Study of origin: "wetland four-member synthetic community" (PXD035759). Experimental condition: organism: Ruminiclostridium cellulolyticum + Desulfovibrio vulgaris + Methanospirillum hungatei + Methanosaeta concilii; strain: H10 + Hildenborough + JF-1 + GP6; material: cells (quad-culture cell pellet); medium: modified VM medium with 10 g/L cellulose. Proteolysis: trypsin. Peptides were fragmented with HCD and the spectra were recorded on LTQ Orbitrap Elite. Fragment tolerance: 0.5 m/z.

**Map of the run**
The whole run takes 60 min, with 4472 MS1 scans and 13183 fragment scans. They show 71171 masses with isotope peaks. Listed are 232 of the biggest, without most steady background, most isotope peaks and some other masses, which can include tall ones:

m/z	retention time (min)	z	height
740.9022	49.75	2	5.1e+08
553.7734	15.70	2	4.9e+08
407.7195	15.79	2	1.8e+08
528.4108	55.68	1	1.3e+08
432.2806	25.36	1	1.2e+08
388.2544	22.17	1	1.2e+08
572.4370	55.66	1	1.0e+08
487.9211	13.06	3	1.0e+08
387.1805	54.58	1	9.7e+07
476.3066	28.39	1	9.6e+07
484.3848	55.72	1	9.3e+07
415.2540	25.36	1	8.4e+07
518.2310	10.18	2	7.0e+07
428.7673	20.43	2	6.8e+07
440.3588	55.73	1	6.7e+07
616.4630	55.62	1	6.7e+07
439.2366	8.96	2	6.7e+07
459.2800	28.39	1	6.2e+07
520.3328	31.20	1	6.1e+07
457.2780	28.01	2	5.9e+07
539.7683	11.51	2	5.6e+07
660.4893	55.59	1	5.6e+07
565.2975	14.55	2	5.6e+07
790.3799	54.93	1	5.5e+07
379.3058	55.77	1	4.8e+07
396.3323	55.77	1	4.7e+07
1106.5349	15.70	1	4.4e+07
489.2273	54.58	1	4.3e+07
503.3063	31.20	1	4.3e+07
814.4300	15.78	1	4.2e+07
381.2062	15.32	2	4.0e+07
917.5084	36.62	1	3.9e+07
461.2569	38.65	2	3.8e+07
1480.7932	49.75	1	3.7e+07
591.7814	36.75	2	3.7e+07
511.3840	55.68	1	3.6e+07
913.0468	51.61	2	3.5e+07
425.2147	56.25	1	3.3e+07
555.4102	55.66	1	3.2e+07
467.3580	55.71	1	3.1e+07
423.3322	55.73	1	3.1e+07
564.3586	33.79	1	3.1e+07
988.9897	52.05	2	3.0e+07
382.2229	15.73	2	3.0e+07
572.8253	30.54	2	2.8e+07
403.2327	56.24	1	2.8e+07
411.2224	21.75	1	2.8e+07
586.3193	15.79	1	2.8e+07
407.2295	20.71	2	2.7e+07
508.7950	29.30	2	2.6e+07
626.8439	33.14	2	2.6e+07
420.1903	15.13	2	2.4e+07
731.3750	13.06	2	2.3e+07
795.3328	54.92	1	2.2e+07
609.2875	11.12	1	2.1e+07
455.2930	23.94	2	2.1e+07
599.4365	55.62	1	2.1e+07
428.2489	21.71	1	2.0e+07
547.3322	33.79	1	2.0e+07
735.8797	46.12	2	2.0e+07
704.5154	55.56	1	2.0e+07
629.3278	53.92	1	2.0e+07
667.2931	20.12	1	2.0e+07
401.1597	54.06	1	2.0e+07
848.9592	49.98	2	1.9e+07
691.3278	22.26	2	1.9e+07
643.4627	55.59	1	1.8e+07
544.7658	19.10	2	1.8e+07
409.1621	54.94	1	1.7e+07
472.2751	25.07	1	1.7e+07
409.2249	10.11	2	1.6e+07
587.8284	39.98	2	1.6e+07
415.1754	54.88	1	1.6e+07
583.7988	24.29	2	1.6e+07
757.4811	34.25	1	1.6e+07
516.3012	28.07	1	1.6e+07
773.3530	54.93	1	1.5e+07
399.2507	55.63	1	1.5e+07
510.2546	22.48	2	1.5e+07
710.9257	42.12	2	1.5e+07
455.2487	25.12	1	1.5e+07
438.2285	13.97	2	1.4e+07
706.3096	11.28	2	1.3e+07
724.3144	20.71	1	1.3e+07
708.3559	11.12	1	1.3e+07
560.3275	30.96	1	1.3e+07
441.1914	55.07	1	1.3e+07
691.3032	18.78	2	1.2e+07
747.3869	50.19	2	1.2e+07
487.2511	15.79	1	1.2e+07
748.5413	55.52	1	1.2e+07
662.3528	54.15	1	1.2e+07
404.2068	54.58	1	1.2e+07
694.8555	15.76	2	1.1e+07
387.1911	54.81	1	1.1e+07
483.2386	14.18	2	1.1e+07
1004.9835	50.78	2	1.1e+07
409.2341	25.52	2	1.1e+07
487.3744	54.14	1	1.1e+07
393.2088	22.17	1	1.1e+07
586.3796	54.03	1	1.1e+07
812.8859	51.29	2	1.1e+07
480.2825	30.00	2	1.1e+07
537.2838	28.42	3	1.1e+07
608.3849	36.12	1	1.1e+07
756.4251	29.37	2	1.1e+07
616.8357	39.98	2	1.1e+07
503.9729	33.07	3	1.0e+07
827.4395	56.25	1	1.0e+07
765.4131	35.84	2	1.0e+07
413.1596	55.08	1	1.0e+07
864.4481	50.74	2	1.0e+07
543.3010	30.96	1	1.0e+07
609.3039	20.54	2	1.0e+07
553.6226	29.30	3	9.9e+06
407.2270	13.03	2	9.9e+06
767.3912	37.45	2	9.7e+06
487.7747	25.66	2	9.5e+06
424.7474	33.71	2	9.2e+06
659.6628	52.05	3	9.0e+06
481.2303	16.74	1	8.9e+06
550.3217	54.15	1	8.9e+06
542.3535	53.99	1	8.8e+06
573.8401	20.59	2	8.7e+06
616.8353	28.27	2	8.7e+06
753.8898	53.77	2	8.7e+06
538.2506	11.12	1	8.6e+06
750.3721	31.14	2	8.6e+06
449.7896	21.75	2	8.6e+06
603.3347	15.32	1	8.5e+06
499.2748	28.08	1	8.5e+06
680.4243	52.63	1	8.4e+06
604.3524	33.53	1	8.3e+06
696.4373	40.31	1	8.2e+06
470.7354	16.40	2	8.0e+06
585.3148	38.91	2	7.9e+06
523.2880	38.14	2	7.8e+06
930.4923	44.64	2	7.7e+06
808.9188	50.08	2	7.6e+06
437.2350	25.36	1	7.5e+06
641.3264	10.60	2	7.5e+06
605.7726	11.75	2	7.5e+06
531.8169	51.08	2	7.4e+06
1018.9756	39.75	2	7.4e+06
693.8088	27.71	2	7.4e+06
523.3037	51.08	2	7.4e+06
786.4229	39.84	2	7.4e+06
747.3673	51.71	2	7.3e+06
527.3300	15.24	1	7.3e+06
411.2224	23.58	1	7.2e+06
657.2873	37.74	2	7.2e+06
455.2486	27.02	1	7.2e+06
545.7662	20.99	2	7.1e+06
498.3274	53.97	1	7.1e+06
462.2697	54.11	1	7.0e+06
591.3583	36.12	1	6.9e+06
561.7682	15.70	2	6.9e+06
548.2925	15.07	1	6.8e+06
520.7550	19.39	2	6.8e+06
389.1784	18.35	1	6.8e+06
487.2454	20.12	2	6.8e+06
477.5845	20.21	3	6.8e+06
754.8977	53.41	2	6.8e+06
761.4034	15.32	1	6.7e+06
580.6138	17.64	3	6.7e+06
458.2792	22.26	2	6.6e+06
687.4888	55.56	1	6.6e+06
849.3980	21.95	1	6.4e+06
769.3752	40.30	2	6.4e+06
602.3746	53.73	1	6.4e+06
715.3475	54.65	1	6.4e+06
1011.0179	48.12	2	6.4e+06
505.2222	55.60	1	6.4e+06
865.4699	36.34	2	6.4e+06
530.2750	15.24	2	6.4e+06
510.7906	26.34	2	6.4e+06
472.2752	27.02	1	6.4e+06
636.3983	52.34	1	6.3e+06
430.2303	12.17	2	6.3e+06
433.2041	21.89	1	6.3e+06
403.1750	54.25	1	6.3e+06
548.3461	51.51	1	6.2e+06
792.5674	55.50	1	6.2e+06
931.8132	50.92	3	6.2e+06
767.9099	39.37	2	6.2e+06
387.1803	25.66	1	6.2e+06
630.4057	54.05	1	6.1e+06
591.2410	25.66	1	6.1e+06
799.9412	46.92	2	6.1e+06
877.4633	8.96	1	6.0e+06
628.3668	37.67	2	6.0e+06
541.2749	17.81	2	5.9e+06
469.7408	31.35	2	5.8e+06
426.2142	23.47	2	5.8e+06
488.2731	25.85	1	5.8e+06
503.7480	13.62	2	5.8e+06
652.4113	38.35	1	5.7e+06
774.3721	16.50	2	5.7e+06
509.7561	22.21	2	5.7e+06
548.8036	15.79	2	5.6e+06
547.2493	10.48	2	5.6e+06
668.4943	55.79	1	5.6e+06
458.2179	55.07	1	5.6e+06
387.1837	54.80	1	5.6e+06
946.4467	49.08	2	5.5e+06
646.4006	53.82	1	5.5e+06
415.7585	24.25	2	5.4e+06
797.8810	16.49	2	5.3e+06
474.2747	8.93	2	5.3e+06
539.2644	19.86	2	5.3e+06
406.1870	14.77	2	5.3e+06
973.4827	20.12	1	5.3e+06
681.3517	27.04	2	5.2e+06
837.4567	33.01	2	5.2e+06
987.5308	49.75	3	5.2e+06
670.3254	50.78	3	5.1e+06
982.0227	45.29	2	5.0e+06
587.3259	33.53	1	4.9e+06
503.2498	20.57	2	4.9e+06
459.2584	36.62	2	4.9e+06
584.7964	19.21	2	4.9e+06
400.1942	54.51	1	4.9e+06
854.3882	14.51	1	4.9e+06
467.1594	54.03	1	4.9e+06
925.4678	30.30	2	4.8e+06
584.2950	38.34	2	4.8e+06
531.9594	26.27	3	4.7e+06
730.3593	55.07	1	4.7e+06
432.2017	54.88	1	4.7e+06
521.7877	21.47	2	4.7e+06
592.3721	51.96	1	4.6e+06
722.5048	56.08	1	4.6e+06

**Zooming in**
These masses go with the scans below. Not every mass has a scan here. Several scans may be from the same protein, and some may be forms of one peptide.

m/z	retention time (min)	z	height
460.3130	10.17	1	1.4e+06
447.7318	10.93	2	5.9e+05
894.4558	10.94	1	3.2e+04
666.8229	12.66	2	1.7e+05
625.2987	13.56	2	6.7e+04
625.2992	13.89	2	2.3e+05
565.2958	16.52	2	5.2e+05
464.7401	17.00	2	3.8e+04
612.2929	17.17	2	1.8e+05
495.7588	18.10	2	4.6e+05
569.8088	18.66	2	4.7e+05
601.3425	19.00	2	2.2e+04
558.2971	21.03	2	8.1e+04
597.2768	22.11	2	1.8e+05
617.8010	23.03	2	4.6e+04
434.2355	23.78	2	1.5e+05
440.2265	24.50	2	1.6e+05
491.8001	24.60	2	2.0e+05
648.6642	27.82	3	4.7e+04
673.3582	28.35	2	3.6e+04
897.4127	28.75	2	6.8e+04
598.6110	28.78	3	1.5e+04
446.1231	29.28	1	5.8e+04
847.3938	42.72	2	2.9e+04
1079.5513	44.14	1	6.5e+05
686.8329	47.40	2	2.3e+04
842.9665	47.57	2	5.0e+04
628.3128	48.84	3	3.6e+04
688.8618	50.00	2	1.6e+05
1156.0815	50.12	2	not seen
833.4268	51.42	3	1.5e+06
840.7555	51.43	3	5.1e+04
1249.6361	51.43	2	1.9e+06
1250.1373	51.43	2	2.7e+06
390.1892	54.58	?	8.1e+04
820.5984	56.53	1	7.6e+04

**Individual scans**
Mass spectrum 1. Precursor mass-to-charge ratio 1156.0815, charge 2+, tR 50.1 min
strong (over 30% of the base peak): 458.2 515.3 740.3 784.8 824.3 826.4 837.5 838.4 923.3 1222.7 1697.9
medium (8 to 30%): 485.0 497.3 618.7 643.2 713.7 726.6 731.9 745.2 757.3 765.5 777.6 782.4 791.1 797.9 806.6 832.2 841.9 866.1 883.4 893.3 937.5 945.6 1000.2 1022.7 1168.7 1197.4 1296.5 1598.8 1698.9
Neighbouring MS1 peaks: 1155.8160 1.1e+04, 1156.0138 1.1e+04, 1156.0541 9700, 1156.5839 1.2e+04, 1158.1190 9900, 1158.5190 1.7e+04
Assignments:
| m/z | ion |
|---|---|
| 497.3 | b6-H2O |
| 515.3 | b6 |
| 791.1 | y15-H2O^2+ |
| 824.3 | y8 |
| 923.3 | y9 |
| 1022.7 | y10 |
| 1168.7 | y11-NH3 |
| 1598.8 | y15 |
| 1697.9 | y16 |
| 1698.9 | y16 M+1 |
Best hit: DTAGVAVVNGEIYVVGGFNSTNK - fairly confident
From: Kelch repeat-containing protein (Ccel_1097, B8HZV6)

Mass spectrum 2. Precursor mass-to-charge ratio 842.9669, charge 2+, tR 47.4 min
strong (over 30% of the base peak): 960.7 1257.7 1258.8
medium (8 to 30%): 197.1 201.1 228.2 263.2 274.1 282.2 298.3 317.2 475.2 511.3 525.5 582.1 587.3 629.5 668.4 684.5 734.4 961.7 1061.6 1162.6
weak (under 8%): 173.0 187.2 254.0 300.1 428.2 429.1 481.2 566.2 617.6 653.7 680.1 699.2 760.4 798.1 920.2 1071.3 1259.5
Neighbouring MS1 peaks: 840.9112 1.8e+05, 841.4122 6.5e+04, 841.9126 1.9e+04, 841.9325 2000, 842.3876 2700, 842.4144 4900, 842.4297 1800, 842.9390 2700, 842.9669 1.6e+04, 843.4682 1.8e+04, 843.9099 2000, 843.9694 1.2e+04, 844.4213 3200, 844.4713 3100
Assignments:
| m/z | ion |
|---|---|
| 173.0 | a2 |
| 201.1 | b2 |
| 274.1 | y2 |
| 282.2 | b3-H2O |
| 300.1 | b3 |
| 428.2 | b4 |
| 525.5 | b5 |
| 629.5 | y11^2+ |
| 684.5 | y12-H2O^2+ |
| 734.4 | y6 |
| 960.7 | y8 |
| 961.7 | y8 M+1 |
| 1061.6 | y9 |
| 1257.7 | y11 |
| 1258.8 | y11 M+1 |
Best hit: LSVQPVTPEEFAIVR - confident
From: EVE domain-containing protein (DVU_2416, Q729D5, Nitratidesulfovibrio vulgaris)

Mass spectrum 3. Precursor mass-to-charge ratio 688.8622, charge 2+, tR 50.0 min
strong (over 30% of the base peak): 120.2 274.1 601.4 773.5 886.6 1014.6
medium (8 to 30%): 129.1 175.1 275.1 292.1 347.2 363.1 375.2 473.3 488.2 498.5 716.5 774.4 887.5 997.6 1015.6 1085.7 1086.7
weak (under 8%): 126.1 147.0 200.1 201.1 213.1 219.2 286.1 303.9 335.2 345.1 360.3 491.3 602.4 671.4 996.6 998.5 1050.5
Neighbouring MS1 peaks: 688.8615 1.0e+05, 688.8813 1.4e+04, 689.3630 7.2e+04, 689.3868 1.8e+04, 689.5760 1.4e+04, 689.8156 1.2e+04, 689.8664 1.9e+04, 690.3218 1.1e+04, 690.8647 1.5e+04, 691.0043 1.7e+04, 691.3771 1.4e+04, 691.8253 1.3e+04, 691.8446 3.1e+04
Assignments:
| m/z | ion |
|---|---|
| 120.2 | immonium F |
| 175.1 | y1 |
| 274.1 | b3-H2O |
| 286.1 | y2-H2O |
| 292.1 | b3 |
| 335.2 | a4 |
| 345.1 | b4-H2O |
| 363.1 | b4 |
| 375.2 | y3 |
| 473.3 | b5-H2O |
| 488.2 | y4 |
| 491.3 | b5 |
| 601.4 | y5 |
| 602.4 | y5 M+1 |
| 716.5 | y6 |
| 773.5 | y7 |
| 774.4 | y7 M+1 |
| 886.6 | y8 |
| 887.5 | y8 M+1 |
| 996.6 | y9-H2O |
| 997.6 | y9-NH3 |
| 998.5 | y9-NH3 M+1 |
| 1014.6 | y9 |
| 1015.6 | y9 M+1 |
| 1085.7 | y10 |
| 1086.7 | y10 M+1 |
Best hit: GSFAQLGDLLAER - confident
From: Alcohol dehydrogenase, iron-containing (DVU_0353, Q72F61, Nitratidesulfovibrio vulgaris)

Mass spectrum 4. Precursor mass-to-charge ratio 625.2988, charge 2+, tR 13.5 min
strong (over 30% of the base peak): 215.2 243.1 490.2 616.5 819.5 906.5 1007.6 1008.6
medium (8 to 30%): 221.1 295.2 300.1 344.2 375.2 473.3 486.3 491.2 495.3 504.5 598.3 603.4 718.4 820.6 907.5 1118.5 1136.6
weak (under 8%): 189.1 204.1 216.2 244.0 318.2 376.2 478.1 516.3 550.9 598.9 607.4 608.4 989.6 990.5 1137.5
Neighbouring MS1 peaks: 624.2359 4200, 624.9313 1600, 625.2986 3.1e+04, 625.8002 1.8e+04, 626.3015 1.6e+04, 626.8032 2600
Assignments:
| m/z | ion |
|---|---|
| 204.1 | y2 |
| 215.2 | a2 |
| 243.1 | b2 |
| 300.1 | y3-H2O |
| 318.2 | y3 |
| 344.2 | b3 |
| 375.2 | y4 |
| 376.2 | y4 M+1 |
| 473.3 | y5-NH3 |
| 490.2 | y5 |
| 491.2 | y5 M+1 |
| 495.3 | y10-H2O^2+ |
| 504.5 | y10^2+ |
| 603.4 | y6 |
| 616.5 | parent-H2O^2+ |
| 718.4 | y7 |
| 819.5 | y8 |
| 820.6 | y8 M+1 |
| 906.5 | y9 |
| 907.5 | y9 M+1 |
| 989.6 | y10-H2O |
| 990.5 | y10-NH3 |
| 1007.6 | y10 |
| 1008.6 | y10 M+1 |
| 1118.5 | y11-H2O |
| 1136.6 | y11 |
| 1137.5 | y11 M+1 |
Best hit: IETSTDLN[+0.9840]GNGK - fairly confident / IETSTDLNGN[+0.9840]GK - doubtful
From: Kelch repeat-containing protein (Ccel_1097, B8HZV6)

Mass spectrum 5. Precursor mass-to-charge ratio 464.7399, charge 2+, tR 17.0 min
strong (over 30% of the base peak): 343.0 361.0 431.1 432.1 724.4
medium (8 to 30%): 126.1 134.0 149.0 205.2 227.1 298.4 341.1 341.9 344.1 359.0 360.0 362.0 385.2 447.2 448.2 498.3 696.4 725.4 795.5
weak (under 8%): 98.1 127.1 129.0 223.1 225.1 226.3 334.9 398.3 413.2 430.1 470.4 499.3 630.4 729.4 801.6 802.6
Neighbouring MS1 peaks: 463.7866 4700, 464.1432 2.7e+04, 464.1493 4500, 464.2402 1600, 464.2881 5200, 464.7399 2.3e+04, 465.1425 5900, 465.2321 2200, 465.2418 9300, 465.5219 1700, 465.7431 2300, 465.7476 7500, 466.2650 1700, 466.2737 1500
Assignments:
| m/z | ion |
|---|---|
| 134.0 | y1 |
| 205.2 | y2 |
| 298.4 | b5^2+ |
| 385.2 | b3 |
| 398.3 | b7^2+ |
| 413.2 | y4-H2O |
| 431.1 | y4 |
| 470.4 | a4 |
| 498.3 | b4 |
| 499.3 | b4 M+1 |
| 696.4 | a6 |
| 724.4 | b6 |
| 725.4 | b6 M+1 |
| 795.5 | b7 |
Best hit: LRDIPEAD - confident
From: coenzyme-B sulfoethylthiotransferase (mcrG, F4BXY2, Methanothrix soehngenii)

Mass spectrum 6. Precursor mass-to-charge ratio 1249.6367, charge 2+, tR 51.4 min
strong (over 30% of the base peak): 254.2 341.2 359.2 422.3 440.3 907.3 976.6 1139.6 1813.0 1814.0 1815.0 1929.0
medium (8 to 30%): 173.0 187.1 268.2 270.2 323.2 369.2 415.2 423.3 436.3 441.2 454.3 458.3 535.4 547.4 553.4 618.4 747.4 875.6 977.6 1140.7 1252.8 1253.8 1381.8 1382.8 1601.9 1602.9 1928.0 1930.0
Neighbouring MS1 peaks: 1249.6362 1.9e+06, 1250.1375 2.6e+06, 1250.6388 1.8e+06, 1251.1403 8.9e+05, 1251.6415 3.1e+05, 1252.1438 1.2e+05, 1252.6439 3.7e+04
Assignments:
| m/z | ion |
|---|---|
| 173.0 | b2 |
| 254.2 | b3-H2O |
| 341.2 | b4-H2O |
| 359.2 | b4 |
| 440.3 | b5-H2O |
| 441.2 | b5-H2O M+1 |
| 458.3 | b5 |
| 547.4 | y5 |
| 553.4 | b6-H2O |
| 618.4 | y6 |
| 747.4 | y7 |
| 875.6 | y8 |
| 907.3 | y16^2+ |
| 976.6 | y9 |
| 977.6 | y9 M+1 |
| 1139.6 | y10 |
| 1140.7 | y10 M+1 |
| 1252.8 | y11 |
| 1253.8 | y11 M+1 |
| 1381.8 | y12 |
| 1382.8 | y12 M+1 |
| 1601.9 | y14 |
| 1602.9 | y14 M+1 |
| 1813.0 | y16 |
| 1814.0 | y16 M+1 |
| 1928.0 | y17 |
Best hit: ATVSVLDPNGYEIYTQEASSILK - confident
From: Kelch repeat-containing protein (Ccel_1097, B8HZV6)

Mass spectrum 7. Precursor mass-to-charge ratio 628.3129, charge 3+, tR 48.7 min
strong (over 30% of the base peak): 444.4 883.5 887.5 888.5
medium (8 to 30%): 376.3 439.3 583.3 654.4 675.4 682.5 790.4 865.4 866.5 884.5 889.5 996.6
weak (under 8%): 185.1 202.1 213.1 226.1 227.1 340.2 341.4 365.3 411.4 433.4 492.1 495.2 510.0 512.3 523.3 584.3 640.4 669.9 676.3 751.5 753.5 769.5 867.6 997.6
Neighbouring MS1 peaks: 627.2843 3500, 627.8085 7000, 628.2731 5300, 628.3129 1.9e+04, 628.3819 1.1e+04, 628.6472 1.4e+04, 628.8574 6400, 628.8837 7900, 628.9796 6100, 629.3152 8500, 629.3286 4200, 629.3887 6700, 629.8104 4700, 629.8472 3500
Assignments:
| m/z | ion |
|---|---|
| 226.1 | b2-H2O |
| 365.3 | y3 |
| 376.3 | b7-H2O^2+ |
| 433.4 | b8-H2O^2+ |
| 444.4 | y7^2+ |
| 495.2 | y4-NH3 |
| 512.3 | y4 |
| 583.3 | b5 |
| 584.3 | b5 M+1 |
| 654.4 | a6 |
| 675.4 | y5 |
| 676.3 | y5 M+1 |
| 682.5 | b6 |
| 769.5 | b7 |
| 790.4 | y6 |
| 866.5 | b8-NH3 |
| 867.6 | b8-NH3 M+1 |
| 883.5 | b8 |
| 887.5 | y7 |
| 888.5 | y7 M+1 |
| 996.6 | b9 |
| 997.6 | b9 M+1 |
Best hit: DKPELVSNIPDYFMSK - confident
From: Kelch repeat-containing protein (Ccel_1097, B8HZV6)

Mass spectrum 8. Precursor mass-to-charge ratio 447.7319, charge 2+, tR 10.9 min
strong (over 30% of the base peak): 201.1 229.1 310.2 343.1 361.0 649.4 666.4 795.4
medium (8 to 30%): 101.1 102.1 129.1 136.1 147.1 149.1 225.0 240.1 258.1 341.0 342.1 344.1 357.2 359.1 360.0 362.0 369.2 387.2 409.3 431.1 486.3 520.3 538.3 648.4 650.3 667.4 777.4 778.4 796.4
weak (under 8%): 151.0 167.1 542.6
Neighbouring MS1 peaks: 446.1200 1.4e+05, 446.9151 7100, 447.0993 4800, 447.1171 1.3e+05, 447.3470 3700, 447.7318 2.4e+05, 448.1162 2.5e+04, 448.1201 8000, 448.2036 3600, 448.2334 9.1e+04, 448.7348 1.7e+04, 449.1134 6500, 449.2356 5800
Assignments:
| m/z | ion |
|---|---|
| 129.1 | y1-H2O |
| 136.1 | immonium Y |
| 147.1 | y1 |
| 201.1 | a2 |
| 229.1 | b2 |
| 310.2 | y2 |
| 357.2 | b3 |
| 409.3 | y3 |
| 486.3 | b4 |
| 520.3 | y4-H2O |
| 538.3 | y4 |
| 648.4 | y5-H2O |
| 649.4 | y5-NH3 |
| 650.3 | y5-NH3 M+1 |
| 666.4 | y5 |
| 667.4 | y5 M+1 |
| 777.4 | y6-H2O |
| 778.4 | y6-H2O M+1 |
| 795.4 | y6 |
| 796.4 | y6 M+1 |
Best hit: VEQEVYK - confident
From: Mg2 transporter protein CorA family protein (Ccel_2001, B8I3K6)

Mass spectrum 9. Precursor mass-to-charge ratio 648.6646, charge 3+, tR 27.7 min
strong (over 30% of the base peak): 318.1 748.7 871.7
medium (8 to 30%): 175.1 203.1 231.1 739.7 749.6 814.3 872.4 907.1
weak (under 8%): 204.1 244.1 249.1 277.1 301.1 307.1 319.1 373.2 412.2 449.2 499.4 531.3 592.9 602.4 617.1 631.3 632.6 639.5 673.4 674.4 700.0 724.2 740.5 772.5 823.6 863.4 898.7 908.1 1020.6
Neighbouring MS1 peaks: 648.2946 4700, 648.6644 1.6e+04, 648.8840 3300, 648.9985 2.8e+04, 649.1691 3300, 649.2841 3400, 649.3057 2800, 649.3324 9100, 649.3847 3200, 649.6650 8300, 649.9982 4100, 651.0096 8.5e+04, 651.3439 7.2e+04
Assignments:
| m/z | ion |
|---|---|
| 175.1 | a2 |
| 203.1 | b2 |
| 318.1 | b3 or y3 |
| 449.2 | b4 |
| 531.3 | y5 |
| 592.9 | y12^2+ |
| 602.4 | y6 |
| 673.4 | y7 |
| 674.4 | y7 M+1 |
| 700.0 | y14^2+ |
| 739.7 | y15-H2O^2+ or y15-NH3^2+ |
| 748.7 | y15^2+ |
| 772.5 | y8 |
| 814.3 | y16^2+ or b16^2+ |
| 871.7 | y17^2+ |
| 907.1 | y18^2+ |
Best hit: MADMPTIRQGAVAANVNGK - confident
From: Kelch repeat-containing protein (Ccel_1097, B8HZV6)

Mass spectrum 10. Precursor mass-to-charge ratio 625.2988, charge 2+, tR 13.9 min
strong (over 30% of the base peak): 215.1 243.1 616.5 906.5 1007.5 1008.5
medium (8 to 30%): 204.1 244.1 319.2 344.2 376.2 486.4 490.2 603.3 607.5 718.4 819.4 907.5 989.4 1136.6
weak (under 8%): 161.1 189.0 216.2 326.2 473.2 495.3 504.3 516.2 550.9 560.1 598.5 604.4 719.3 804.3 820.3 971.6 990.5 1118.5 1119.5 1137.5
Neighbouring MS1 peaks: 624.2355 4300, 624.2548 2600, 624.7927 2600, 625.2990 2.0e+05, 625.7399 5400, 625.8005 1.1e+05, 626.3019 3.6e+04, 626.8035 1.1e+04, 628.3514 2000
The same precursor as scan 4 and at about the same time. A modification may sit on another residue here, which would move the fragments between the two sites. The peaks in common include that scan's y2, y5, y6, y7, y8, y9, y10 and y11.
Assignments:
| m/z | ion |
|---|---|
| 204.1 | y2 |
| 215.1 | a2 |
| 243.1 | b2 |
| 319.2 | y3 |
| 326.2 | b3-H2O |
| 344.2 | b3 |
| 376.2 | y4 |
| 473.2 | y5-NH3 |
| 490.2 | y5 |
| 495.3 | y10-H2O^2+ |
| 603.3 | y6 |
| 604.4 | y6 M+1 |
| 616.5 | parent-H2O^2+ |
| 718.4 | y7 |
| 719.3 | y7 M+1 |
| 819.4 | y8 |
| 820.3 | y8 M+1 |
| 906.5 | y9 |
| 907.5 | y9 M+1 |
| 989.4 | y10-H2O |
| 1007.5 | y10 |
| 1008.5 | y10 M+1 |
| 1118.5 | y11-H2O |
| 1136.6 | y11 |
| 1137.5 | y11 M+1 |
Best hit: IETSTDLNGN[+0.9840]GK - confident
From: Kelch repeat-containing protein (Ccel_1097, B8HZV6)

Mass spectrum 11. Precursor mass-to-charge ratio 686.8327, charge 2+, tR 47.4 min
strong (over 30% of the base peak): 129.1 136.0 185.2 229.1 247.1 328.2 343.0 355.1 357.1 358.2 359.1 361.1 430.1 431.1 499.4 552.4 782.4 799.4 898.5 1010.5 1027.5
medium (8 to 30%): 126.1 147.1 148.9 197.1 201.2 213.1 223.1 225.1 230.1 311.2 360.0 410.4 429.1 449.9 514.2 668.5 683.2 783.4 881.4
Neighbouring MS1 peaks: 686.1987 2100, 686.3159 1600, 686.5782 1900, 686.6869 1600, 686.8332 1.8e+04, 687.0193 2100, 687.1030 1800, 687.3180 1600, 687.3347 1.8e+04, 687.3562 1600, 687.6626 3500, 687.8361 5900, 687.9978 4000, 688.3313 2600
Assignments:
| m/z | ion |
|---|---|
| 201.2 | a2 |
| 229.1 | b2 |
| 247.1 | y2 |
| 683.2 | b7-NH3 |
| 782.4 | b8-NH3 |
| 783.4 | b8-NH3 M+1 |
| 799.4 | b8 |
| 881.4 | b9-NH3 |
| 898.5 | b9 |
| 1010.5 | b10-NH3 |
| 1027.5 | b10 |
Best hit: NNEGDLGVVEVLD - confident
From: Kelch repeat-containing protein (Ccel_1097, B8HZV6)

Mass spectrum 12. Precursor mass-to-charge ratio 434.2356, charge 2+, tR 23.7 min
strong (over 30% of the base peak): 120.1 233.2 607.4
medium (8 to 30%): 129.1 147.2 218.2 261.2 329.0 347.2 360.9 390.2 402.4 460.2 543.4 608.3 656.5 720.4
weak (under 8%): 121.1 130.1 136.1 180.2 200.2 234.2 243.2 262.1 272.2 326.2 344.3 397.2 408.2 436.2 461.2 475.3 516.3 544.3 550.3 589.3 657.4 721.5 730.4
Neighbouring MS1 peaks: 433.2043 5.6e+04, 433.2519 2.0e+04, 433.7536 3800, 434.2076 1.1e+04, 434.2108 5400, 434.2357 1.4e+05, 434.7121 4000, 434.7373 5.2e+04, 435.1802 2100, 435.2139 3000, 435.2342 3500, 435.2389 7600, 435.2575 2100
Assignments:
| m/z | ion |
|---|---|
| 129.1 | y1-H2O |
| 147.2 | y1 |
| 200.2 | y2-H2O |
| 218.2 | y2 |
| 233.2 | a2 |
| 243.2 | b2-H2O |
| 261.2 | b2 |
| 347.2 | y3 |
| 360.9 | y6^2+ |
| 390.2 | b3-H2O |
| 408.2 | b3 |
| 460.2 | y4 |
| 589.3 | y5-H2O |
| 607.4 | y5 |
| 608.3 | y5 M+1 |
| 720.4 | y6 |
Best hit: FLM[+15.9949]IEAK - confident
From: Kelch repeat-containing protein (Ccel_1097, B8HZV6)

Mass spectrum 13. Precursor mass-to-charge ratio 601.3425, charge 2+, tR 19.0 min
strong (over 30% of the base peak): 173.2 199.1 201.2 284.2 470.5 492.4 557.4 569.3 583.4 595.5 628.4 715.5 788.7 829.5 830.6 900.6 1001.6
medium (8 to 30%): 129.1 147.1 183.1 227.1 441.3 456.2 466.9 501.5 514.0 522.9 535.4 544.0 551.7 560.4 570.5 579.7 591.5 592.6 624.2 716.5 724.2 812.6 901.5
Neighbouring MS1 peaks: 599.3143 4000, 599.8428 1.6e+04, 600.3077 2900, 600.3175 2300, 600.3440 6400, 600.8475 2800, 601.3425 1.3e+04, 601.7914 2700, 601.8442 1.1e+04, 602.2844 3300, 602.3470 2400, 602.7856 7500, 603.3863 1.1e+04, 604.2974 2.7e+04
Assignments:
| m/z | ion |
|---|---|
| 147.1 | y1 |
| 173.2 | a2 |
| 183.1 | b2-H2O |
| 201.2 | b2 |
| 284.2 | b3-H2O |
| 470.5 | y4 |
| 501.5 | y10^2+ |
| 557.4 | y5 |
| 592.6 | parent-H2O^2+ |
| 628.4 | y6 |
| 715.5 | y7 |
| 716.5 | y7 M+1 |
| 812.6 | y8-NH3 or b9-NH3 |
| 829.5 | y8 |
| 830.6 | y8 M+1 |
| 900.6 | y9 |
| 901.5 | y9 M+1 |
| 1001.6 | y10 |
Best hit: LSTANSASPIIK - confident
From: Kelch repeat-containing protein (Ccel_1097, B8HZV6)

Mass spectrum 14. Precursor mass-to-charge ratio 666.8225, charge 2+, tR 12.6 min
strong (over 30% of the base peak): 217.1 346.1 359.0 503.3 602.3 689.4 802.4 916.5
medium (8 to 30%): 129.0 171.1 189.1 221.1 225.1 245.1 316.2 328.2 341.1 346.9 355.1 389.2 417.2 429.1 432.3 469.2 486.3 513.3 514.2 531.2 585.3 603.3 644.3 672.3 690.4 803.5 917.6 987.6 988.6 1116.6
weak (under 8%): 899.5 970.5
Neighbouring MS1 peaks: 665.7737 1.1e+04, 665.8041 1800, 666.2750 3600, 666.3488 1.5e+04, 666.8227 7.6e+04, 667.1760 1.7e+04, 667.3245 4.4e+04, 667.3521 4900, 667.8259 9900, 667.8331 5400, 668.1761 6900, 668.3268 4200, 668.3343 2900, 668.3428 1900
Assignments:
| m/z | ion |
|---|---|
| 129.0 | y1-H2O |
| 189.1 | a2 |
| 217.1 | b2 |
| 328.2 | b3-H2O |
| 346.1 | b3 |
| 389.2 | y3 |
| 417.2 | b4 |
| 486.3 | y4-NH3 |
| 503.3 | y4 |
| 513.3 | b5-H2O |
| 514.2 | b5-NH3 |
| 531.2 | b5 |
| 585.3 | y5-NH3 |
| 602.3 | y5 |
| 603.3 | y5 M+1 |
| 644.3 | b6 |
| 672.3 | y6-NH3 |
| 689.4 | y6 |
| 690.4 | y6 M+1 |
| 802.4 | y7 |
| 803.5 | y7 M+1 |
| 899.5 | y8-NH3 |
| 916.5 | y8 |
| 917.6 | y8 M+1 |
| 970.5 | y9-NH3 |
| 987.6 | y9 |
| 988.6 | y9 M+1 |
| 1116.6 | y10 |
Best hit: TDEANISVNNQK - confident
From: Amino acid adenylation domain protein (Ccel_0977, B8I979)

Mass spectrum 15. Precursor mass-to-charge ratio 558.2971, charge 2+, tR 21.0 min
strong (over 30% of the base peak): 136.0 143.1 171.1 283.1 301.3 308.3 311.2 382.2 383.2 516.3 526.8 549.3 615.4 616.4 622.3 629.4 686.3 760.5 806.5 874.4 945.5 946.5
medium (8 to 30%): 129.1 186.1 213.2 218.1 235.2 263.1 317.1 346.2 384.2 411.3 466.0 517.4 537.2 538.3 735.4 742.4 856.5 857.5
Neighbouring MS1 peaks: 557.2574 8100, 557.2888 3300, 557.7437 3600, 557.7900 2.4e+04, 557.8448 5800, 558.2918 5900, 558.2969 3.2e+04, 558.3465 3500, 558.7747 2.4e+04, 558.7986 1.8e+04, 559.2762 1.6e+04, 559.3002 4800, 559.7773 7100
Assignments:
| m/z | ion |
|---|---|
| 129.1 | y1-H2O |
| 143.1 | a2 |
| 171.1 | b2 |
| 186.1 | y2-H2O |
| 283.1 | y3-H2O |
| 301.3 | y3 |
| 516.3 | y5 |
| 517.4 | y5 M+1 |
| 549.3 | parent-H2O^2+ |
| 629.4 | y6 |
| 742.4 | y7-H2O |
| 760.5 | y7 |
| 856.5 | y8-H2O |
| 874.4 | y8 |
| 945.5 | y9 |
| 946.5 | y9 M+1 |
Best hit: AVANMLTNPGK - confident
From: Alcohol dehydrogenase, iron-containing (DVU_0353, Q72F61, Nitratidesulfovibrio vulgaris)

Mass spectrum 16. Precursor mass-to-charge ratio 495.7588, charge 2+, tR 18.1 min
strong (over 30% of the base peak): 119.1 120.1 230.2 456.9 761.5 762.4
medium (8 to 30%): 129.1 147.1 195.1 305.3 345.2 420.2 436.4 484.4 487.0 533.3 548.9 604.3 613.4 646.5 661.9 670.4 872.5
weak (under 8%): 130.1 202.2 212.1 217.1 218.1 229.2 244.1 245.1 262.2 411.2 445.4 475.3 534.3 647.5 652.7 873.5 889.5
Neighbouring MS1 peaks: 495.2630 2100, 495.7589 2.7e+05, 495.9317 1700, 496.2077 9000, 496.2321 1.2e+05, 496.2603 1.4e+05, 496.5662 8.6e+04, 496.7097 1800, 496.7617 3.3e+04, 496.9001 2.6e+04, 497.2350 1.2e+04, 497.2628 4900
Assignments:
| m/z | ion |
|---|---|
| 129.1 | y1-H2O |
| 147.1 | y1 |
| 202.2 | a2 |
| 212.1 | b2-H2O |
| 218.1 | y2 |
| 230.2 | b2 |
| 305.3 | y3 |
| 345.2 | b3 |
| 420.2 | y4 |
| 436.4 | y8-H2O^2+ |
| 445.4 | y8^2+ |
| 487.0 | parent-H2O^2+ |
| 533.3 | y5 |
| 534.3 | y5 M+1 |
| 646.5 | y6 |
| 647.5 | y6 M+1 |
| 761.5 | y7 |
| 762.4 | y7 M+1 |
| 872.5 | y8-NH3 |
| 873.5 | y8-NH3 M+1 |
| 889.5 | y8 |
Best hit: TQDLLDSAK - confident
From: Kelch repeat-containing protein (Ccel_1097, B8HZV6)

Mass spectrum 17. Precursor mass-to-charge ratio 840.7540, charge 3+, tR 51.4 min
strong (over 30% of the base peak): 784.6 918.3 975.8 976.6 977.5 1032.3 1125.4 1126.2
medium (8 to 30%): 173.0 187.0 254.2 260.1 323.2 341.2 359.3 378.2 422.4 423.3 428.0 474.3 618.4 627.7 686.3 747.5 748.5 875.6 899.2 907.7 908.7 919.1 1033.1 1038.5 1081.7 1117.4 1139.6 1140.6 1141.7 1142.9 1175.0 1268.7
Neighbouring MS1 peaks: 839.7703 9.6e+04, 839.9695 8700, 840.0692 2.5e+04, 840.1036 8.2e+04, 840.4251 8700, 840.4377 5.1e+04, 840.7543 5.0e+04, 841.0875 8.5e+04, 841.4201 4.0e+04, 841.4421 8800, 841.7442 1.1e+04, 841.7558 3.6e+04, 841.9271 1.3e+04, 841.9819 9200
Assignments: none
Best hit: no peptide assigned

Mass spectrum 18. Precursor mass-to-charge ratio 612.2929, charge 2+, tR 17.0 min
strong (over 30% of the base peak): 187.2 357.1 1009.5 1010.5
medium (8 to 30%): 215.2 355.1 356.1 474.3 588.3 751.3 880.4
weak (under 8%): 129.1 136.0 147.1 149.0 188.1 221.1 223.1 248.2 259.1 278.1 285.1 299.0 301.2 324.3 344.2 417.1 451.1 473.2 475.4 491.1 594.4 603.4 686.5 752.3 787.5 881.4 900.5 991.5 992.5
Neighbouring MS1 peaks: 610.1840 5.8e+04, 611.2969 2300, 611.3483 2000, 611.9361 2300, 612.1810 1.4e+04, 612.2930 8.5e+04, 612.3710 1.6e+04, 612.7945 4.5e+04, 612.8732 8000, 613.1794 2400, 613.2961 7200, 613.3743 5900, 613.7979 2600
Assignments:
| m/z | ion |
|---|---|
| 129.1 | y1-H2O |
| 136.0 | immonium Y |
| 147.1 | y1 |
| 187.2 | a2 |
| 215.2 | b2 |
| 248.2 | y2 |
| 344.2 | b3 |
| 473.2 | b4 |
| 474.3 | y4 |
| 475.4 | y4 M+1 |
| 588.3 | y5 |
| 603.4 | parent-H2O^2+ |
| 751.3 | y6 |
| 752.3 | y6 M+1 |
| 880.4 | y7 |
| 881.4 | y7 M+1 |
| 991.5 | y8-H2O |
| 1009.5 | y8 |
| 1010.5 | y8 M+1 |
Best hit: TIEEYNPETK - confident
From: Kelch repeat-containing protein (Ccel_1097, B8HZV6)

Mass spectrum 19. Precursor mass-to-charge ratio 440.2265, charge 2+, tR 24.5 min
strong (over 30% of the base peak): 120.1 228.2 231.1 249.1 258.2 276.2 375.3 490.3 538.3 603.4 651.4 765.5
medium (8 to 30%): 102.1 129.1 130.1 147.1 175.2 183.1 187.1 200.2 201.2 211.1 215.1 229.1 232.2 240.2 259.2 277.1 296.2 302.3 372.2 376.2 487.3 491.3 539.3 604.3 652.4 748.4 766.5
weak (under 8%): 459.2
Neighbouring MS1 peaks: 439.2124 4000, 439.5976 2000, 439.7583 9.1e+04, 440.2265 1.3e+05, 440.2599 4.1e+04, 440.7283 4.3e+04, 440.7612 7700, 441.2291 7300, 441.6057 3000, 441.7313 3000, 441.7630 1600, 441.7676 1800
Assignments: none
Best hit: no peptide assigned

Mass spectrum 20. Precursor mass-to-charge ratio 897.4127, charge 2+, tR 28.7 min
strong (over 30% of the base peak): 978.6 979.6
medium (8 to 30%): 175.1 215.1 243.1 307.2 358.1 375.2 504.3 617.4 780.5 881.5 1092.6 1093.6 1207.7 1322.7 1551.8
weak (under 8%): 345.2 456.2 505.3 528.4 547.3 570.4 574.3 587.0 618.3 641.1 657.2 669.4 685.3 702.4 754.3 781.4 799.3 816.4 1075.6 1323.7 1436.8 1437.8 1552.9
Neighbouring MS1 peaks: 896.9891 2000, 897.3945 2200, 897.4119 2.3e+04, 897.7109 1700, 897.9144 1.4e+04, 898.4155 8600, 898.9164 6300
Assignments:
| m/z | ion |
|---|---|
| 175.1 | y1 |
| 215.1 | a2 |
| 243.1 | b2 |
| 358.1 | b3 |
| 375.2 | y3 |
| 504.3 | y4 |
| 505.3 | y4 M+1 |
| 570.4 | b5-NH3 |
| 617.4 | y5 |
| 618.3 | y5 M+1 |
| 685.3 | b6-NH3 |
| 702.4 | b6 |
| 780.5 | y6 |
| 781.4 | y6 M+1 |
| 799.3 | b7-NH3 |
| 816.4 | b7 |
| 881.5 | y7 |
| 978.6 | y8 |
| 979.6 | y8 M+1 |
| 1075.6 | y9-NH3 |
| 1092.6 | y9 |
| 1093.6 | y9 M+1 |
| 1207.7 | y10 |
| 1322.7 | y11 |
| 1323.7 | y11 M+1 |
| 1436.8 | y12 |
| 1437.8 | y12 M+1 |
| 1551.8 | y13 |
| 1552.9 | y13 M+1 |
Best hit: IEDNDDNPTYIETVR - confident
From: Stage 0 sporulation protein A homolog (Ccel_2106, B8I418)

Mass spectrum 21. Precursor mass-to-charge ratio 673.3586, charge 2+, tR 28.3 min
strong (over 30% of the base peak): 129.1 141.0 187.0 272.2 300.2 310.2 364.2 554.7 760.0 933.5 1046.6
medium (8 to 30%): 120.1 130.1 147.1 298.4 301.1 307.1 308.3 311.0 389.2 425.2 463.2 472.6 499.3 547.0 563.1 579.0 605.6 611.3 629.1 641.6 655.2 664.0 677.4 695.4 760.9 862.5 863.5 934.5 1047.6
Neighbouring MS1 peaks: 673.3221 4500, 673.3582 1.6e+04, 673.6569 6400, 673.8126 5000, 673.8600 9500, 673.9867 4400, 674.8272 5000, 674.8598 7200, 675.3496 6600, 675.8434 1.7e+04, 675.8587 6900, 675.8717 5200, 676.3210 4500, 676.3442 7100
Assignments:
| m/z | ion |
|---|---|
| 129.1 | y1-H2O |
| 147.1 | y1 |
| 272.2 | a2 |
| 300.2 | b2 |
| 677.4 | y7 |
| 862.5 | y9 |
| 933.5 | y10 |
| 934.5 | y10 M+1 |
| 1046.6 | y11 |
| 1047.6 | y11 M+1 |
Best hit: IWIANAGEGTVSK - confident
From: Kelch repeat-containing protein (Ccel_1097, B8HZV6)

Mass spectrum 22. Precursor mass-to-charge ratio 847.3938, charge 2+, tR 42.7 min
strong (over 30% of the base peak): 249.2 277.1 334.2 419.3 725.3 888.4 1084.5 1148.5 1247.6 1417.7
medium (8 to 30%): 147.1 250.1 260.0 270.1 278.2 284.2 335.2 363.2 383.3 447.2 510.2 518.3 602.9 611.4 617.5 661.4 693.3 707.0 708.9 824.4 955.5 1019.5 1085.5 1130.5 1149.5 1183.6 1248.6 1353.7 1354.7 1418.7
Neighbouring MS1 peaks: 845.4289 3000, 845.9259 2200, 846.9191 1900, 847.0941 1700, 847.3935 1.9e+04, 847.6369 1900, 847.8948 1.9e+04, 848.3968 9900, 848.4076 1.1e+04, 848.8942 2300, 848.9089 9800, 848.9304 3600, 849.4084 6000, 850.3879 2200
Assignments:
| m/z | ion |
|---|---|
| 147.1 | y1 |
| 249.2 | a2 |
| 277.1 | b2 |
| 334.2 | b3 |
| 363.2 | y3 |
| 419.3 | a4 |
| 447.2 | b4 |
| 510.2 | y4 |
| 518.3 | a5 |
| 611.4 | y5 |
| 725.3 | y6 |
| 888.4 | y7 |
| 1019.5 | y8 |
| 1130.5 | y9-H2O |
| 1148.5 | y9 |
| 1149.5 | y9 M+1 |
| 1247.6 | y10 |
| 1248.6 | y10 M+1 |
| 1417.7 | y12 |
| 1418.7 | y12 M+1 |
Best hit: YLGLVEMYNTM[+15.9949]TDK - confident
From: Kelch repeat-containing protein (Ccel_1097, B8HZV6)

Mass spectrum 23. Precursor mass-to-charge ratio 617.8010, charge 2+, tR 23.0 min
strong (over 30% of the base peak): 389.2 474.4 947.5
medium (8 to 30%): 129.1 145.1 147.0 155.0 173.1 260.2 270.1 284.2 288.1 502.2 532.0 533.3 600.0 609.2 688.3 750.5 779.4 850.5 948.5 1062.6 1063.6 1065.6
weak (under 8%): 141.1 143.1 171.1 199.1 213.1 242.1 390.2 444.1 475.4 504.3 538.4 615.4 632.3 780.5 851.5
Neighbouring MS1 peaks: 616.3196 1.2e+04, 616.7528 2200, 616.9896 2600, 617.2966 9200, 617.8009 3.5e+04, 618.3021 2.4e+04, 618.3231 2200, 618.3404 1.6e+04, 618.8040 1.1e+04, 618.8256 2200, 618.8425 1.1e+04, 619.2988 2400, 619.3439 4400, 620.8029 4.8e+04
Assignments:
| m/z | ion |
|---|---|
| 129.1 | y1-H2O |
| 145.1 | a2 |
| 147.0 | y1 |
| 155.0 | b2-H2O |
| 173.1 | b2 |
| 242.1 | y2-H2O |
| 260.2 | y2 or a3 |
| 270.1 | b3-H2O |
| 288.1 | b3 |
| 474.4 | y8^2+ |
| 504.3 | y4 |
| 532.0 | y9^2+ |
| 615.4 | y5-NH3 |
| 632.3 | y5 |
| 779.4 | y6 |
| 780.5 | y6 M+1 |
| 850.5 | y7 |
| 851.5 | y7 M+1 |
| 947.5 | y8 |
| 948.5 | y8 M+1 |
| 1062.6 | y9 |
| 1063.6 | y9 M+1 |
Best hit: ATDPAFQEDIK - confident
From: FAD-dependent pyridine nucleotide-disulphide oxidoreductase (Ccel_1144, B8I001)

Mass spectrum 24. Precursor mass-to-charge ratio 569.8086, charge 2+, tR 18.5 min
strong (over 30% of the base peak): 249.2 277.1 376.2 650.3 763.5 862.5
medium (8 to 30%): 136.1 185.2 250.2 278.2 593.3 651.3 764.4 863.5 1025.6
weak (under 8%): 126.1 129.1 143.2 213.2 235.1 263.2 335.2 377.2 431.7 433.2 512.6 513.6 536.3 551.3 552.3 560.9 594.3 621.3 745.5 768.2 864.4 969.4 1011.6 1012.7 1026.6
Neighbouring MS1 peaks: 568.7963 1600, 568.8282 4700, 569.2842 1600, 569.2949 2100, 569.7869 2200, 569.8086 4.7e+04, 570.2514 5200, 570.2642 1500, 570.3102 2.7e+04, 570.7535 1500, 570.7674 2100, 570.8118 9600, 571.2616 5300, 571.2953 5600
Assignments:
| m/z | ion |
|---|---|
| 129.1 | y1-H2O |
| 136.1 | immonium Y |
| 249.2 | a2 |
| 277.1 | b2 |
| 335.2 | y3 |
| 376.2 | b3 |
| 377.2 | b3 M+1 |
| 536.3 | y5 |
| 560.9 | parent-H2O^2+ |
| 593.3 | y6 |
| 594.3 | y6 M+1 |
| 650.3 | y7 |
| 651.3 | y7 M+1 |
| 745.5 | y8-H2O |
| 763.5 | y8 |
| 764.4 | y8 M+1 |
| 862.5 | y9 |
| 863.5 | y9 M+1 |
| 1025.6 | y10 |
| 1026.6 | y10 M+1 |
Best hit: IYVIGGSNSTK - confident
From: Kelch repeat-containing protein (Ccel_1097, B8HZV6)

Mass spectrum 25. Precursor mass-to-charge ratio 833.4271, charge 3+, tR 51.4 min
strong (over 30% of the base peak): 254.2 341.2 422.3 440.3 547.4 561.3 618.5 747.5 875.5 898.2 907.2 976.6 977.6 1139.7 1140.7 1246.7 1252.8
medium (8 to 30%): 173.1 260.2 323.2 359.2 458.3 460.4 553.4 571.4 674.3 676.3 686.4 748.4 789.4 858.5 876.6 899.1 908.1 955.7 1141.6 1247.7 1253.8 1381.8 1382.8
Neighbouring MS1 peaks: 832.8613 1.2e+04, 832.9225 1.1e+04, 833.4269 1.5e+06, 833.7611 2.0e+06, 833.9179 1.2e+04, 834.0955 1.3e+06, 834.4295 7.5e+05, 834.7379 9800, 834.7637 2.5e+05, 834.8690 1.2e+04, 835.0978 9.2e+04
Same neutral mass as scan 6, in a different charge state and at about the same time. The peaks in common include that scan's y6, y7, y8, y9, y10, y11, y12 and y16^2+.
Assignments:
| m/z | ion |
|---|---|
| 173.1 | b2 |
| 254.2 | b3-H2O |
| 260.2 | y2 |
| 341.2 | b4-H2O |
| 359.2 | b4 |
| 440.3 | b5-H2O |
| 458.3 | b5 |
| 460.4 | y4 |
| 547.4 | y5 |
| 553.4 | b6-H2O |
| 571.4 | b6 |
| 618.5 | y6 |
| 686.4 | b7 |
| 747.5 | y7 |
| 748.4 | y7 M+1 |
| 858.5 | y15^2+ or y8-NH3 |
| 875.5 | y8 |
| 898.2 | y16-H2O^2+ |
| 907.2 | y16^2+ |
| 955.7 | y17-H2O^2+ |
| 976.6 | y9 |
| 977.6 | y9 M+1 |
| 1139.7 | y10 |
| 1140.7 | y10 M+1 |
| 1246.7 | b12 |
| 1247.7 | b12 M+1 |
| 1252.8 | y11 |
| 1253.8 | y11 M+1 |
| 1381.8 | y12 |
| 1382.8 | y12 M+1 |
Best hit: ATVSVLDPNGYEIYTQEASSILK - confident
From: Kelch repeat-containing protein (Ccel_1097, B8HZV6)

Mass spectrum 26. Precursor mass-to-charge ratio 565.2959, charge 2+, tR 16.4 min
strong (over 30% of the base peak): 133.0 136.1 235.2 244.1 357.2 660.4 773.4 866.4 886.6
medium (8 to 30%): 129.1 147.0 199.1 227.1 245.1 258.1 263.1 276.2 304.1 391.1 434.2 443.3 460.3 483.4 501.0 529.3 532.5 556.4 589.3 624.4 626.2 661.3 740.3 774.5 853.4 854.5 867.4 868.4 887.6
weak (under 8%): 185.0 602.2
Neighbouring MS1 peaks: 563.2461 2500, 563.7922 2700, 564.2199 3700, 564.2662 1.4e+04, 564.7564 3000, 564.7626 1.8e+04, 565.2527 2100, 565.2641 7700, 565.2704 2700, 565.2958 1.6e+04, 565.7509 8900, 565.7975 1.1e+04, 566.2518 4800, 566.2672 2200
Assignments:
| m/z | ion |
|---|---|
| 227.1 | b2-NH3 |
| 244.1 | b2 |
| 304.1 | y2 |
| 357.2 | b3 |
| 529.3 | y4-NH3 |
| 556.4 | parent-H2O^2+ |
| 660.4 | y5 |
| 661.3 | y5 M+1 |
| 773.4 | y6 |
| 774.5 | y6 M+1 |
| 886.6 | y7 |
| 887.6 | y7 M+1 |
Best hit: QDLLNLEER - fairly confident / DQILAEQNAK - doubtful
From: Methylated-DNA--protein-cysteine methyltransferase (Mhun_0964, Q2FPE7, Methanospirillum hungatei)

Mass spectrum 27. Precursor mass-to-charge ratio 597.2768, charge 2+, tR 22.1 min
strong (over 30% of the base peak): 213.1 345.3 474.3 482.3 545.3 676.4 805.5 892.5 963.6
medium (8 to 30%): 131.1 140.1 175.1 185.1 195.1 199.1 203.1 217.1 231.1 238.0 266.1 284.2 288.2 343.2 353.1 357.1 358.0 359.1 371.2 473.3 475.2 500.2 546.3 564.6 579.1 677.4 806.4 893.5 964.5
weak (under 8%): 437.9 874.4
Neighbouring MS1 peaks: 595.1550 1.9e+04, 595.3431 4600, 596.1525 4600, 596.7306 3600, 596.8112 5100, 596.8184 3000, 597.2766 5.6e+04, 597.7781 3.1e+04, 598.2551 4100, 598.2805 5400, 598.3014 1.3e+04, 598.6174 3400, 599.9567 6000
Assignments:
| m/z | ion |
|---|---|
| 175.1 | y1 |
| 203.1 | a2 |
| 213.1 | b2-H2O |
| 231.1 | b2 |
| 284.2 | b3-H2O |
| 288.2 | y2 |
| 345.3 | y3 |
| 371.2 | b4-H2O |
| 437.9 | y8-H2O^2+ |
| 474.3 | y4 |
| 475.2 | y4 M+1 |
| 482.3 | y9^2+ |
| 500.2 | b5-H2O |
| 545.3 | y5 |
| 546.3 | y5 M+1 |
| 676.4 | y6 |
| 677.4 | y6 M+1 |
| 805.5 | y7 |
| 806.4 | y7 M+1 |
| 874.4 | y8-H2O |
| 892.5 | y8 |
| 893.5 | y8 M+1 |
| 963.6 | y9 |
| 964.5 | y9 M+1 |
Best hit: ETASEMAEGIR - confident
From: Putative competence-damage inducible protein (cinA, B8I7D0)

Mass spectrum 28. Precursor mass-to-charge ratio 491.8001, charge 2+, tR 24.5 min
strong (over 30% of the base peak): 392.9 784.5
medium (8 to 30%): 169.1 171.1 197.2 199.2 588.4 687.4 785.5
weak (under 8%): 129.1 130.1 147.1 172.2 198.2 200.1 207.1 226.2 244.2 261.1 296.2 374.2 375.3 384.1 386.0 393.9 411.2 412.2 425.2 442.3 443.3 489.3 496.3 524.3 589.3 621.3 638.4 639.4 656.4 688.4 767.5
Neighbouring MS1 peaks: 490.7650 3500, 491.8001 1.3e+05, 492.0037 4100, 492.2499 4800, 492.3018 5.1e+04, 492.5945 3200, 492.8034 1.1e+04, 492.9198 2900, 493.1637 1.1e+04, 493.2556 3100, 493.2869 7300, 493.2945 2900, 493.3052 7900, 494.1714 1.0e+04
Assignments:
| m/z | ion |
|---|---|
| 129.1 | y1-H2O |
| 147.1 | y1 |
| 171.1 | a2 |
| 199.2 | b2 |
| 261.1 | y2 |
| 296.2 | b3 |
| 374.2 | y3 |
| 392.9 | y7^2+ |
| 442.3 | y8^2+ |
| 489.3 | y4 |
| 588.4 | y5 |
| 589.3 | y5 M+1 |
| 687.4 | y6 |
| 688.4 | y6 M+1 |
| 784.5 | y7 |
| 785.5 | y7 M+1 |
Best hit: VVPVVDLNK - confident
From: CheW protein (Ccel_0588, B8I745)

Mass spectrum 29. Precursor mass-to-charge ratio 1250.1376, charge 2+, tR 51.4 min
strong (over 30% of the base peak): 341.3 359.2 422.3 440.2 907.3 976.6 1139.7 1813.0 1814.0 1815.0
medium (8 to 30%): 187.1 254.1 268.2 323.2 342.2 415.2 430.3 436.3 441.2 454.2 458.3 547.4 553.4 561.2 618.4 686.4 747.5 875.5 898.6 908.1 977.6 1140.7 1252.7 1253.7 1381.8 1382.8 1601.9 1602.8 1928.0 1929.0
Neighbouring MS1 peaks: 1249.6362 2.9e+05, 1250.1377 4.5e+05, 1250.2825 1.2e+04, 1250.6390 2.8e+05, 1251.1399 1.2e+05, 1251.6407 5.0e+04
Assignments:
| m/z | ion |
|---|---|
| 254.1 | b3-H2O |
| 341.3 | b4-H2O |
| 359.2 | b4 |
| 430.3 | a5 |
| 440.2 | b5-H2O |
| 441.2 | b5-H2O M+1 |
| 458.3 | b5 |
| 547.4 | y5 |
| 553.4 | b6-H2O |
| 618.4 | y6 |
| 686.4 | b7 |
| 747.5 | y7 |
| 875.5 | y8 |
| 907.3 | y16^2+ |
| 976.6 | y9 |
| 977.6 | y9 M+1 |
| 1139.7 | y10 |
| 1140.7 | y10 M+1 |
| 1252.7 | y11 |
| 1253.7 | y11 M+1 |
| 1381.8 | y12 |
| 1382.8 | y12 M+1 |
| 1601.9 | y14 |
| 1813.0 | y16 |
| 1814.0 | y16 M+1 |
| 1928.0 | y17 |
| 1929.0 | y17 M+1 |
Best hit: ATVSVLDPNGYEIYTQEASSILK isolated at M+1 - confident
From: Kelch repeat-containing protein (Ccel_1097, B8HZV6)

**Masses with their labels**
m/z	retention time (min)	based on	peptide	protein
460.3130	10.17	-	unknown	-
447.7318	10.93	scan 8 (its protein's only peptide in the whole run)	VEQEVYK	Mg2 transporter protein CorA family protein (B8I3K6) (rests on one peptide)
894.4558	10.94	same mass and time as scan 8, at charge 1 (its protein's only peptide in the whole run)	VEQEVYK	Mg2 transporter protein CorA family protein (B8I3K6) (rests on one peptide)
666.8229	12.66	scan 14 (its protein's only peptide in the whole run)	TDEANISVNNQK	Amino acid adenylation domain protein (B8I979) (rests on one peptide)
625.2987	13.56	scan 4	IETSTDLN[+0.9840]GNGK (site uncertain)	Kelch repeat-containing protein (B8HZV6)
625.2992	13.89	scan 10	IETSTDLNGN[+0.9840]GK	Kelch repeat-containing protein (B8HZV6)
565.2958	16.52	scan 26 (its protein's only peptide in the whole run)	QDLLNLEER	Methylated-DNA--protein-cysteine methyltransferase (Q2FPE7) (rests on one peptide)
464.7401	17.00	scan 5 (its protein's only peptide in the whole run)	LRDIPEAD	mcrG (rests on one peptide)
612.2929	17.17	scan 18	TIEEYNPETK	Kelch repeat-containing protein (B8HZV6)
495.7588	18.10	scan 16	TQDLLDSAK	Kelch repeat-containing protein (B8HZV6)
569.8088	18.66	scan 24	IYVIGGSNSTK	Kelch repeat-containing protein (B8HZV6)
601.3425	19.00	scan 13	LSTANSASPIIK	Kelch repeat-containing protein (B8HZV6)
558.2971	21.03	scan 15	AVANMLTNPGK	Alcohol dehydrogenase, iron-containing (Q72F61)
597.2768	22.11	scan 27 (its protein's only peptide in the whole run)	ETASEMAEGIR	cinA (rests on one peptide)
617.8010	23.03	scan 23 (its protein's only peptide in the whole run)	ATDPAFQEDIK	FAD-dependent pyridine nucleotide-disulphide oxidoreductase (B8I001) (rests on one peptide)
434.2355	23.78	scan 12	FLM[+15.9949]IEAK	Kelch repeat-containing protein (B8HZV6)
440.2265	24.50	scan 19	unknown	-
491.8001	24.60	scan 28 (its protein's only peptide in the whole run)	VVPVVDLNK	CheW protein (B8I745) (rests on one peptide)
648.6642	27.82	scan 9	MADMPTIRQGAVAANVNGK	Kelch repeat-containing protein (B8HZV6)
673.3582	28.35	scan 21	IWIANAGEGTVSK	Kelch repeat-containing protein (B8HZV6)
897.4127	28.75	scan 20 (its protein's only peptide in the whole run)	IEDNDDNPTYIETVR	Stage 0 sporulation protein A homolog (B8I418) (rests on one peptide)
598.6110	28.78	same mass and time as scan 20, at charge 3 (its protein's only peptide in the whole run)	IEDNDDNPTYIETVR	Stage 0 sporulation protein A homolog (B8I418) (rests on one peptide)
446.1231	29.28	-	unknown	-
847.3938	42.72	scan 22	YLGLVEMYNTM[+15.9949]TDK	Kelch repeat-containing protein (B8HZV6)
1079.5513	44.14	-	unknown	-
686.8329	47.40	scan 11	NNEGDLGVVEVLD	Kelch repeat-containing protein (B8HZV6)
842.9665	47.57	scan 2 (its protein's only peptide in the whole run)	LSVQPVTPEEFAIVR	EVE domain-containing protein (Q729D5) (rests on one peptide)
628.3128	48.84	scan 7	DKPELVSNIPDYFMSK	Kelch repeat-containing protein (B8HZV6)
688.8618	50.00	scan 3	GSFAQLGDLLAER	Alcohol dehydrogenase, iron-containing (Q72F61)
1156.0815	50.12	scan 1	DTAGVAVVNGEIYVVGGFNSTNK	Kelch repeat-containing protein (B8HZV6)
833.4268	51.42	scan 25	ATVSVLDPNGYEIYTQEASSILK	Kelch repeat-containing protein (B8HZV6)
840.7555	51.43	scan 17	unknown	-
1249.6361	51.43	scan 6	ATVSVLDPNGYEIYTQEASSILK	Kelch repeat-containing protein (B8HZV6)
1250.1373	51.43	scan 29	ATVSVLDPNGYEIYTQEASSILK isolated at M+1	Kelch repeat-containing protein (B8HZV6)
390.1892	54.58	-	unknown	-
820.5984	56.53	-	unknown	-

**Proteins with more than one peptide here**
- Scans 1, 4, 6, 7, 9, 10, 11, 12, 13, 16, 18, 21, 22, 24, 25 and 29: 13 peptides of Kelch repeat-containing protein (Ccel_1097, B8HZV6). These scans cover residues 242-257, 425-447, 533-545, 605-616, 942-960, 1176-1184, 1312-1321, 1357-1370, 1374-1403, 1431-1453 and 1497-1509 of its 1557 residues.
- Scans 3 and 15: 2 peptides of Alcohol dehydrogenase, iron-containing (DVU_0353, Q72F61, Nitratidesulfovibrio vulgaris). These scans cover residues 16-28 and 106-116 of its 357 residues.